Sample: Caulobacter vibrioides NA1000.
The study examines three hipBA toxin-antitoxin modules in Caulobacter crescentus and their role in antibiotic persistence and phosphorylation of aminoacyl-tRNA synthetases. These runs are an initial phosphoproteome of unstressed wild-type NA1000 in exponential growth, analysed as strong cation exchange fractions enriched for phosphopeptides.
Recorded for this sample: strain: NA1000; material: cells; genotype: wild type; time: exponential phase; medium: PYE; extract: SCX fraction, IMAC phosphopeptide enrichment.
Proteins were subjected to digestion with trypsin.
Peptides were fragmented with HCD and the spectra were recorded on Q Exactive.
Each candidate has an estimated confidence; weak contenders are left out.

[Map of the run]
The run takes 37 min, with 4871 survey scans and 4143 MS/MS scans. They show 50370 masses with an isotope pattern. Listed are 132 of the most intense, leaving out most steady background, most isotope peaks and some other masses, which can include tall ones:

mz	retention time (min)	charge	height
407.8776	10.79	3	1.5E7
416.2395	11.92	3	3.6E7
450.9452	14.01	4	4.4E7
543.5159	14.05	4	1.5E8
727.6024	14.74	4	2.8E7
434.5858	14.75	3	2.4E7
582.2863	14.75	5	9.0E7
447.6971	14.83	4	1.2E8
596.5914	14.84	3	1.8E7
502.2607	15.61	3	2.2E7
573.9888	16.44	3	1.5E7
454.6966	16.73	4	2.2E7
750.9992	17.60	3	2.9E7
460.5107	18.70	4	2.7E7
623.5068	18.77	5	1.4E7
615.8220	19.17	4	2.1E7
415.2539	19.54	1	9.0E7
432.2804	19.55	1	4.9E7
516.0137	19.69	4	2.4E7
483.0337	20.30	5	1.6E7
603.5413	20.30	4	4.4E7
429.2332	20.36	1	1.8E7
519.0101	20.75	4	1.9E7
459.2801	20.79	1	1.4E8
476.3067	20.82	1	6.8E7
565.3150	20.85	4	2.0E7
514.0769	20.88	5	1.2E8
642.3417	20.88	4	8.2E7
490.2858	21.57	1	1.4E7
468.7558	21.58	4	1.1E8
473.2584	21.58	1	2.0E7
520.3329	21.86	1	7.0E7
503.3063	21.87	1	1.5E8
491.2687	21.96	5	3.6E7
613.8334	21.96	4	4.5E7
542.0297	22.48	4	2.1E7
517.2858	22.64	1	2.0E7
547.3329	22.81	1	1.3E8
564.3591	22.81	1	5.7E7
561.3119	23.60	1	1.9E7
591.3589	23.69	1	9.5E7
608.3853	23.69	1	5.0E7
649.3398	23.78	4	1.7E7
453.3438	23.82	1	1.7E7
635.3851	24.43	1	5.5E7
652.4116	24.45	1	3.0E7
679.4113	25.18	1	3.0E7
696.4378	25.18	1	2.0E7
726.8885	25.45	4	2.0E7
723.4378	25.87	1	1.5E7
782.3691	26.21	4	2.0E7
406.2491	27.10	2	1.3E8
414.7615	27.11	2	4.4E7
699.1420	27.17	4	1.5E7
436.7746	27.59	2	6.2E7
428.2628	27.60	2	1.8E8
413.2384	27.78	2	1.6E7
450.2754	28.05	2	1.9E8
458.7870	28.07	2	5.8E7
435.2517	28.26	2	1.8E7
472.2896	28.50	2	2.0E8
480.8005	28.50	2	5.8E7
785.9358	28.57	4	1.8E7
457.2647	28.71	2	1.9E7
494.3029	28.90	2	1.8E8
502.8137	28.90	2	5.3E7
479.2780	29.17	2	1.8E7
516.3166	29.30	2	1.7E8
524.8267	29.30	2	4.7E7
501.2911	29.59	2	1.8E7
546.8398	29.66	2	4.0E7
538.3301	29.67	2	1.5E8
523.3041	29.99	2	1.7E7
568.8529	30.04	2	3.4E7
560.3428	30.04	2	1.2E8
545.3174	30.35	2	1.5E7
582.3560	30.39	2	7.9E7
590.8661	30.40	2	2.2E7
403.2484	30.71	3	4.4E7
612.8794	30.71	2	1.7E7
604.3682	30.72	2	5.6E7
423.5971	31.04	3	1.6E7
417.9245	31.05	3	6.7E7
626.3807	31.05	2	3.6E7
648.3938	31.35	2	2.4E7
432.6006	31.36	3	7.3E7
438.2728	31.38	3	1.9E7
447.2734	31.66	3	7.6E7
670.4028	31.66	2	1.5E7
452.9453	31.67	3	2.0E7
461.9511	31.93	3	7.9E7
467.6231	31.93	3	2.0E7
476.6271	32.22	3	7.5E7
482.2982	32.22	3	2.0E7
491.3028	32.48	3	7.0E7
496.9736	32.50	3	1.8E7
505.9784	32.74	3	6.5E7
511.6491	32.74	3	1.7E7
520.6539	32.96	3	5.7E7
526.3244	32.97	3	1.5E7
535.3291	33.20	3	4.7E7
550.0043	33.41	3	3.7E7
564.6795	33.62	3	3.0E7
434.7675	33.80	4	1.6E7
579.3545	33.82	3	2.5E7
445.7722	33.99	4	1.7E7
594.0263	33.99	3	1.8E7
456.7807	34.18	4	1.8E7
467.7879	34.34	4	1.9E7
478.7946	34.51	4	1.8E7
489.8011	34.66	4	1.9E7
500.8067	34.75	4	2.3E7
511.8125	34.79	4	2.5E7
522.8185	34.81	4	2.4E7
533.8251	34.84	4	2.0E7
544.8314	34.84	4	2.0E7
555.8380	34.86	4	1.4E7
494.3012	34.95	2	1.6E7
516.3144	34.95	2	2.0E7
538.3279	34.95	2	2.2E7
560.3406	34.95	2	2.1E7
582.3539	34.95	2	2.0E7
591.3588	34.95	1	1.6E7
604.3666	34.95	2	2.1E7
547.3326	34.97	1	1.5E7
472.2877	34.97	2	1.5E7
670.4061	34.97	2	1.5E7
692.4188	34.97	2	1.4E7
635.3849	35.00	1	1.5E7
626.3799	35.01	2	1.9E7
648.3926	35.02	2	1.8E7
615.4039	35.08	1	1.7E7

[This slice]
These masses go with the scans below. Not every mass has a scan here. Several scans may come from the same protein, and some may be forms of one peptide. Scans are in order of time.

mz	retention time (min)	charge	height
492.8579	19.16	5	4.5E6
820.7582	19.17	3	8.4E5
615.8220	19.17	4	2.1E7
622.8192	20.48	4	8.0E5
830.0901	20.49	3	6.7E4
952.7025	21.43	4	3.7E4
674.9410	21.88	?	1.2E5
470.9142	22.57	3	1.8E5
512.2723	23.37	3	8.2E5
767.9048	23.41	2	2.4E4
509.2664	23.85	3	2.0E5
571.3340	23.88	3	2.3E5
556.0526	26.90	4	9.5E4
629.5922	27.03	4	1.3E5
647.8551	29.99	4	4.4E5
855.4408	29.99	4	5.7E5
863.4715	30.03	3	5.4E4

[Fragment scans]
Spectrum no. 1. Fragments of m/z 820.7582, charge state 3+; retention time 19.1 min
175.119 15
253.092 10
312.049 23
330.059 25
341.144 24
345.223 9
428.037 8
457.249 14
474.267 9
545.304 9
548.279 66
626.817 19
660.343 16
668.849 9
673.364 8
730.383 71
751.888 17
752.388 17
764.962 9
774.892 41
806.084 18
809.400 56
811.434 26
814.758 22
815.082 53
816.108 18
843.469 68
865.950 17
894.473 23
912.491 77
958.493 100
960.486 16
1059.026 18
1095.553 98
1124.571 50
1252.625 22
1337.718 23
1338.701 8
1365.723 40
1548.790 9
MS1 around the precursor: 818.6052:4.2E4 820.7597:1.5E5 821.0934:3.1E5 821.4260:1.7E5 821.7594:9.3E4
Call: RHTTTTLTPDQIHDIGQAEVAR
Posterior probability: 0.99
From: Conserved hypothetical cytosolic protein (CCNA_01109, A0A0H3C8N6)
Fragment matches: y1 175.119, internal HD 253.092, internal PDQ 341.144, y3 345.223, y4 474.267, y5 545.304, y10(2+) 548.279, b11(2+) 626.817, y12-NH3(2+) 660.343, y12(2+) 668.849, y6 673.364, y7 730.383, b13(2+) 751.888, b13(2+)+i 752.388, y14(2+) 774.892, b14(2+) 809.400, b7 811.434, p-H2O(3+) 814.758, p-NH3(3+) 815.082, y8 843.469, b15(2+) 865.950, b8 912.491, y9 958.493, y10 1095.553, b10 1124.571, b11 1252.625, a12 1337.718, b12 1365.723, y14 1548.790

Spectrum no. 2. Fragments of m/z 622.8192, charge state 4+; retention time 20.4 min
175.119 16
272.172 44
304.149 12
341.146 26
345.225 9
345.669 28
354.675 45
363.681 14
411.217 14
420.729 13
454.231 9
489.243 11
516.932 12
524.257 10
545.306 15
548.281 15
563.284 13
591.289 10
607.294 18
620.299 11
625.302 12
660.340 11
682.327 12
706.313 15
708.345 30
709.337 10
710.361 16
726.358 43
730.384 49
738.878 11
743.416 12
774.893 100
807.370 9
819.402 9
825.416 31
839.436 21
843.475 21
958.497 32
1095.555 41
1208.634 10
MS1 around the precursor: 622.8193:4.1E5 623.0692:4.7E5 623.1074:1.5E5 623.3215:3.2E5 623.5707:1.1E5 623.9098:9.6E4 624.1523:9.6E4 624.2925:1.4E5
Against scan 1, the neutral mass is about 27.99 Da heavier. Recurring here: scan 1's y3, y5, y7, y8, y9, y10, y10(2+) and y14(2+). Moved by the same mass: scan 1's b7 to 839.436.
Call: [Formyl]-RHTTTTLTPDQIHDIGQAEVAR
Posterior probability: 0.85
From: Conserved hypothetical cytosolic protein (CCNA_01109, A0A0H3C8N6)
Fragment matches: y1 175.119, b2-H2O 304.149, internal PDQ 341.146, y3 345.225, b6-H2O(2+) 354.675, b6(2+) 363.681, b7-H2O(2+) 411.217, internal PDQI 454.231, y14(3+) 516.932, b4 524.257, y5 545.306, y10(2+) 548.281, internal PDQIH 591.289, b5-H2O 607.294, b5 625.302, y12-NH3(2+) 660.340, internal PDQIHD 706.313, b6-H2O 708.345, b6 726.358, y7 730.384, y14(2+) 774.893, y15(2+) 825.416, b7 839.436, y8 843.475, y9 958.497, y10 1095.555, y11 1208.634

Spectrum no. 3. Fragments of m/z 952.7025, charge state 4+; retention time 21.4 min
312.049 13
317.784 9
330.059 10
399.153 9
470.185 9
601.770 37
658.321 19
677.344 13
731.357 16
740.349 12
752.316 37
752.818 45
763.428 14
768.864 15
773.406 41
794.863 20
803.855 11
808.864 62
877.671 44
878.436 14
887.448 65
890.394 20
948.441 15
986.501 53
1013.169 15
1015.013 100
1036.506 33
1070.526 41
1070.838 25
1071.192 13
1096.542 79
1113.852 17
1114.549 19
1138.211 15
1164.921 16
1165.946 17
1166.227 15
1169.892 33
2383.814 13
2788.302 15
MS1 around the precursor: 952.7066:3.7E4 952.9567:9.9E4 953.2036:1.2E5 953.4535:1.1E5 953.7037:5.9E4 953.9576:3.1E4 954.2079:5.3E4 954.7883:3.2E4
Call: DDAPAMTAGHHIGDNIYGPTPMPAVKPDRSFGDQTK
Posterior probability: 0.60
From: Beta-lactamase, type II (CCNA_02223, A0A0H3C8I8), if the peptide is right
Fragment matches: b4 399.153, b5 470.185, y20(3+) 731.357, b15(2+) 752.316, b15(2+)+i 752.818, y14(2+) 773.406, b16(2+) 808.864, y16-H2O(2+) 878.436, y16(2+) 887.448, b17(2+) 890.394, p-NH3(4+) 948.441, y18(2+) 986.501, y19(2+) 1015.013, y20(2+) 1096.542

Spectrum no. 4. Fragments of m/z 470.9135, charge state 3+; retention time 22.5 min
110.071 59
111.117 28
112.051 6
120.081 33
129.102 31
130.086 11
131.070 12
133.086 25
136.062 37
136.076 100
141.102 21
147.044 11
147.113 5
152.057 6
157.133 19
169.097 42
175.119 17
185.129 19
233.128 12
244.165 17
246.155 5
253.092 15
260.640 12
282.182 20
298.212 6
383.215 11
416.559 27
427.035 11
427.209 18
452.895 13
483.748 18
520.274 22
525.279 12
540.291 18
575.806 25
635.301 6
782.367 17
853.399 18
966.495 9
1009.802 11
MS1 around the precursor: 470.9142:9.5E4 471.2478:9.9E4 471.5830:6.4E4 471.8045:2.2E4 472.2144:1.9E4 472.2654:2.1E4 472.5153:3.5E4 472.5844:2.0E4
Call: YPALLAFDHHAR
Posterior probability: 0.99
From: Para-aminobenzoate synthetase component I (CCNA_03048, A0A0H3CAL9)
Fragment matches: imm(H) 110.071, imm(F) 120.081, imm(Y) 136.076, internal PA-CO 141.102, internal AL-CO 157.133, internal PA 169.097, y1 175.119, internal AL 185.129, a2 233.128, y2 246.155, internal DH 253.092, y4(2+) 260.640, internal PAL 282.182, internal ALL 298.212, y3 383.215, y11(3+) 416.559, y7(2+) 427.209, y8(2+) 483.748, y4 520.274, y9(2+) 540.291, y10(2+) 575.806, y5 635.301, y6 782.367, y7 853.399, y8 966.495

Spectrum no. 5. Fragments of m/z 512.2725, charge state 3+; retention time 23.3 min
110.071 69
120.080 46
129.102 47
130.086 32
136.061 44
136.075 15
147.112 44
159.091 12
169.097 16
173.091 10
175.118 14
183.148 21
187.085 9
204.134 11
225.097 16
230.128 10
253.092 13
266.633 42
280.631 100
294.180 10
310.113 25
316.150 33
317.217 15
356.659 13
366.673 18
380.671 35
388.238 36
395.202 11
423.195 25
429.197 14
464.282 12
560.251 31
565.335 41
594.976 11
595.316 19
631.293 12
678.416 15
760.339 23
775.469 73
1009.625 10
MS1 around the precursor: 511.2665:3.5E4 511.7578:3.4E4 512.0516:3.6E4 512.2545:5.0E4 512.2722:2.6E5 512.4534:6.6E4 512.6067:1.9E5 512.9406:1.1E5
Call: [Formyl]-SHGIHAEPITFGLK
Posterior probability: 0.85
From: Adenylosuccinate lyase (CCNA_02572, A0A0H3CCG5)
Fragment matches: imm(H) 110.071, imm(F) 120.080, y1-H2O 129.102, y1-NH3 130.086, y1 147.112, a2 225.097, b2 253.092, b5(2+) 280.631, b3 310.113, b6(2+) 316.150, y3 317.217, b7(2+) 380.671, y7(2+) 388.238, a4 395.202, b4 423.195, b8(2+) 429.197, y4 464.282, b5 560.251, y5 565.335, b6 631.293, y6 678.416, b7 760.339, y7 775.469

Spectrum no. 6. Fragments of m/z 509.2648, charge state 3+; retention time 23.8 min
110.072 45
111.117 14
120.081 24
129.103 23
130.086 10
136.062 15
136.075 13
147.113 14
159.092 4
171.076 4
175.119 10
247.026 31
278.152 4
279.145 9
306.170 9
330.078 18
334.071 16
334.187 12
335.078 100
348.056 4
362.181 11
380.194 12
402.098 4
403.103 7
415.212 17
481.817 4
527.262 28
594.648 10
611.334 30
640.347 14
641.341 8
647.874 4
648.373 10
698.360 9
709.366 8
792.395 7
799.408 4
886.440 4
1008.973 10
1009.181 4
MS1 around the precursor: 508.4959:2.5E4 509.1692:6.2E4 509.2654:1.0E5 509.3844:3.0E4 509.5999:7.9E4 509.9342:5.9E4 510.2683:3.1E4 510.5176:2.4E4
Call: [Formyl]-IHTFISTSPVHMK
Posterior probability: 0.90
From: 2-isopropylmalate synthase (leuA, B8H607)
Fragment matches: imm(H) 110.072, imm(F) 120.081, y1-H2O 129.103, y1-NH3 130.086, y1 147.113, y2 278.152, b2 279.145, y5(2+) 306.170, internal PVH 334.187, b3-H2O 362.181, b3 380.194, y3 415.212, b4 527.262, y5 611.334, b5 640.347, y6 698.360, b6-H2O 709.366, y7 799.408, y8 886.440

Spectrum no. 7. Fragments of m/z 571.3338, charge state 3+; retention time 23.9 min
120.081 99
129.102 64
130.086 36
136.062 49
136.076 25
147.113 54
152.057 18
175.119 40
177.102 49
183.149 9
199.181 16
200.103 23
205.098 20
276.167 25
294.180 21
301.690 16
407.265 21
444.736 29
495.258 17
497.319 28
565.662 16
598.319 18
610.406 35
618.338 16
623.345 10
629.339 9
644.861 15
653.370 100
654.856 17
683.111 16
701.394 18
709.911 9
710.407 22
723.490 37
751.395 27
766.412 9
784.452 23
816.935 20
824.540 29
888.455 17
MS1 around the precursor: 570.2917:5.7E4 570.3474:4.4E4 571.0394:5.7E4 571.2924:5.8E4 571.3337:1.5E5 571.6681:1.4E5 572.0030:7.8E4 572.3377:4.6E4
Call: RVQLLLTHQTDLFK
Posterior probability: 0.99
From: GNAT-family holdfast biogenesis protein HfsK (hfsK, A0A0H3CE47)
Fragment matches: b2-NH3(2+) 120.081, y1-H2O 129.102, y1-NH3 130.086, y1 147.113, y2 294.180, y3 407.265, y7(2+) 444.736, y8(2+) 495.258, b4 497.319, p-NH3(3+) 565.662, b5 610.406, y5 623.345, b11-NH3(2+) 644.861, b11(2+) 653.370, b12-NH3(2+) 701.394, b12(2+) 709.911, b6 723.490, y6 751.395, b7 824.540, y7 888.455

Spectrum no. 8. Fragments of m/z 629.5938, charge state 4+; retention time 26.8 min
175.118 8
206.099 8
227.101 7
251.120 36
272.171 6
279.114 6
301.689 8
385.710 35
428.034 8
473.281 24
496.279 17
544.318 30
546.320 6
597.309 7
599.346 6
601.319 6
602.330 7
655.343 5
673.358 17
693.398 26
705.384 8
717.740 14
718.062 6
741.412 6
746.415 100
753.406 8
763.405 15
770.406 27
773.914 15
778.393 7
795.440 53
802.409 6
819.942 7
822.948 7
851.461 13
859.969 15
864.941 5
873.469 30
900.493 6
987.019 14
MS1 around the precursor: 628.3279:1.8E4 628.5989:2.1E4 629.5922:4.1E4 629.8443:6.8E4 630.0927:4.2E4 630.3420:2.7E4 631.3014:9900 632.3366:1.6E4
Call: MFSGIIERVGRVEAVTPEAGGALR
Posterior probability: 0.90
From: Riboflavin synthase (CCNA_00930, A0A0H3C6P4)
Fragment matches: y1 175.118, internal PE 227.101, a2 251.120, b2 279.114, y8(2+) 385.710, y5 473.281, y6 544.318, y7-H2O 655.343, y7 673.358, y22(3+) 746.415, y8 770.406, y23(3+) 795.440, b15(2+) 822.948, b16(2+) 873.469

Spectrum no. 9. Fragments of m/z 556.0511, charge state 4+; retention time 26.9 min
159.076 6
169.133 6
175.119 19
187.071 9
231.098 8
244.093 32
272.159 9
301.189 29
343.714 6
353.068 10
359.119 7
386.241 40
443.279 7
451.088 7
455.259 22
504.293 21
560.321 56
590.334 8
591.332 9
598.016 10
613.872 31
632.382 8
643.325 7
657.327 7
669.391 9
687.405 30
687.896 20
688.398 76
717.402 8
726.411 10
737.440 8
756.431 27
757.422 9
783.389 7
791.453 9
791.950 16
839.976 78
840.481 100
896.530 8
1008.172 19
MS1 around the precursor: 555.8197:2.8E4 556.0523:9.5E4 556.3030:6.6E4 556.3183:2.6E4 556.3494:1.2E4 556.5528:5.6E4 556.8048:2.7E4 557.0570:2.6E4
Call: ADDQLPAHFGVLPRLPYGVR
Posterior probability: 0.99
From: Conserved hypothetical cytosolic protein (CCNA_01109, A0A0H3C8N6)
Fragment matches: a2 159.076, y1 175.119, b2 187.071, internal DDQ 359.119, y13(3+) 504.293, y15(3+) 560.321, y5 591.332, y16(3+) 598.016, y11(2+) 613.872, y12(2+) 687.405, y14(2+) 791.453, y14(2+)+i 791.950, y15(2+) 839.976, y15(2+)+i 840.481, y16(2+) 896.530

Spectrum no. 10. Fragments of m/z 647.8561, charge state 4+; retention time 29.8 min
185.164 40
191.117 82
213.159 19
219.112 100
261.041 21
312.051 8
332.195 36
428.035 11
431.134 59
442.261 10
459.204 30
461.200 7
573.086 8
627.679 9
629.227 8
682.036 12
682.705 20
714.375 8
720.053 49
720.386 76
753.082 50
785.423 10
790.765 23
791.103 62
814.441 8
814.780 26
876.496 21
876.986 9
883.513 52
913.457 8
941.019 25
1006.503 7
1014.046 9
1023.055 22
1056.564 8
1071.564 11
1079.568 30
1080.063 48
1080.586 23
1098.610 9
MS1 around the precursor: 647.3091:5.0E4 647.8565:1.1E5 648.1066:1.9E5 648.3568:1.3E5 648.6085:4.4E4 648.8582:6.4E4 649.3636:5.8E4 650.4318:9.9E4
Call: FALVNYEIARELANTPVRPTWK
Posterior probability: 0.90
From: Aminopeptidase (CCNA_02933, A0A0H3CBT6)
Fragment matches: internal LV-CO 185.164, a2 191.117, internal LV 213.159, b2 219.112, b3 332.195, y7(2+) 442.261, y16(3+) 627.679, y17(3+) 682.036, y18(3+) 720.053, y18(3+)+i 720.386, y19(3+) 753.082, y20(3+) 790.765, y20(3+)+i 791.103, y21(3+) 814.441, b21(3+) 814.780, y15(2+) 876.496, y7 883.513, y16(2+) 941.019, y17-NH3(2+) 1014.046, y18(2+) 1079.568, y18(2+)+i 1080.063, y9-H2O 1080.586, y9 1098.610

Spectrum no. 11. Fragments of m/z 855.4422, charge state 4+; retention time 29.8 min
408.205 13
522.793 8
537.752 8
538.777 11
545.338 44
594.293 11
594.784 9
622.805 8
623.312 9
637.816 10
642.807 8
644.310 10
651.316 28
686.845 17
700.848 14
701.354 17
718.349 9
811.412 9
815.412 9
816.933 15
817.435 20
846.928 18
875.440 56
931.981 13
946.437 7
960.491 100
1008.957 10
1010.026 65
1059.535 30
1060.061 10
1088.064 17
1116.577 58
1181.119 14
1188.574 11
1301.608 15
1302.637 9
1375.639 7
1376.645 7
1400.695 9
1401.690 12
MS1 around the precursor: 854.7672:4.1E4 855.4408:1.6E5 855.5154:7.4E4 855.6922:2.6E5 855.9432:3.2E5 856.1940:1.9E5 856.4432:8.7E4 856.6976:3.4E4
Call: LPSHPEGPPFQGGVVGLGAYELGDRVEDLGLSR
Posterior probability: 0.90
From: Para-aminobenzoate synthetase component I (CCNA_03048, A0A0H3CAL9)
Fragment matches: b8(2+) 408.205, y9(2+) 522.793, y5 545.338, b11(2+) 594.293, b12(2+) 622.805, b12(2+)+i 623.312, b13-NH3(2+) 642.807, b13(2+) 651.316, b14(2+) 700.848, b14(2+)+i 701.354, b7 718.349, y14(2+) 811.412, y15(2+) 846.928, y16(2+) 875.440, y17(2+) 931.981, y18(2+) 960.491, y19(2+) 1010.026, y21(2+) 1088.064, y22(2+) 1116.577, b14 1400.695, b14+i 1401.690

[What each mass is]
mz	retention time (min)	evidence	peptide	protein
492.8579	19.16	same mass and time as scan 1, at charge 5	RHTTTTLTPDQIHDIGQAEVAR	Conserved hypothetical cytosolic protein (A0A0H3C8N6)
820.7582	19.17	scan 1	RHTTTTLTPDQIHDIGQAEVAR	Conserved hypothetical cytosolic protein (A0A0H3C8N6)
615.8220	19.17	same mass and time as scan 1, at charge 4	RHTTTTLTPDQIHDIGQAEVAR	Conserved hypothetical cytosolic protein (A0A0H3C8N6)
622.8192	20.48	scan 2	[Formyl]-RHTTTTLTPDQIHDIGQAEVAR	Conserved hypothetical cytosolic protein (A0A0H3C8N6)
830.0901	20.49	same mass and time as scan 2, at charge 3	[Formyl]-RHTTTTLTPDQIHDIGQAEVAR	Conserved hypothetical cytosolic protein (A0A0H3C8N6)
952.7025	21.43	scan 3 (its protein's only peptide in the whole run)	DDAPAMTAGHHIGDNIYGPTPMPAVKPDRSFGDQTK (uncertain)	Beta-lactamase, type II (A0A0H3C8I8), if the peptide is right (rests on one peptide)
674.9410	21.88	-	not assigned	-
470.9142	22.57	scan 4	YPALLAFDHHAR	Para-aminobenzoate synthetase component I (A0A0H3CAL9)
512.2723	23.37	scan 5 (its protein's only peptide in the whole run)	[Formyl]-SHGIHAEPITFGLK	Adenylosuccinate lyase (A0A0H3CCG5) (rests on one peptide)
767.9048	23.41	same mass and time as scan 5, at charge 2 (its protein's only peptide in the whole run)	[Formyl]-SHGIHAEPITFGLK	Adenylosuccinate lyase (A0A0H3CCG5) (rests on one peptide)
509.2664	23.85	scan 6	[Formyl]-IHTFISTSPVHMK	leuA
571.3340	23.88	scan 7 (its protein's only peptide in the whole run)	RVQLLLTHQTDLFK	hfsK (rests on one peptide)
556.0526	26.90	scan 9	ADDQLPAHFGVLPRLPYGVR	Conserved hypothetical cytosolic protein (A0A0H3C8N6)
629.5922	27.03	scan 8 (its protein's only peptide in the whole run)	MFSGIIERVGRVEAVTPEAGGALR	Riboflavin synthase (A0A0H3C6P4) (rests on one peptide)
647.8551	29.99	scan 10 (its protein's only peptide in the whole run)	FALVNYEIARELANTPVRPTWK	Aminopeptidase (A0A0H3CBT6) (rests on one peptide)
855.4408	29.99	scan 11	LPSHPEGPPFQGGVVGLGAYELGDRVEDLGLSR	Para-aminobenzoate synthetase component I (A0A0H3CAL9)
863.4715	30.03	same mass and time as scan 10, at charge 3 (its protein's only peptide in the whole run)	FALVNYEIARELANTPVRPTWK	Aminopeptidase (A0A0H3CBT6) (rests on one peptide)

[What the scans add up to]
- Scans 1, 2 and 9: 2 peptides of Conserved hypothetical cytosolic protein (CCNA_01109, A0A0H3C8N6). These scans cover residues 275-296 and 346-365 of its 596 residues.
- Scans 4 and 11: 2 peptides of Para-aminobenzoate synthetase component I (CCNA_03048, A0A0H3CAL9). These scans cover residues 153-185 and 196-207 of its 524 residues.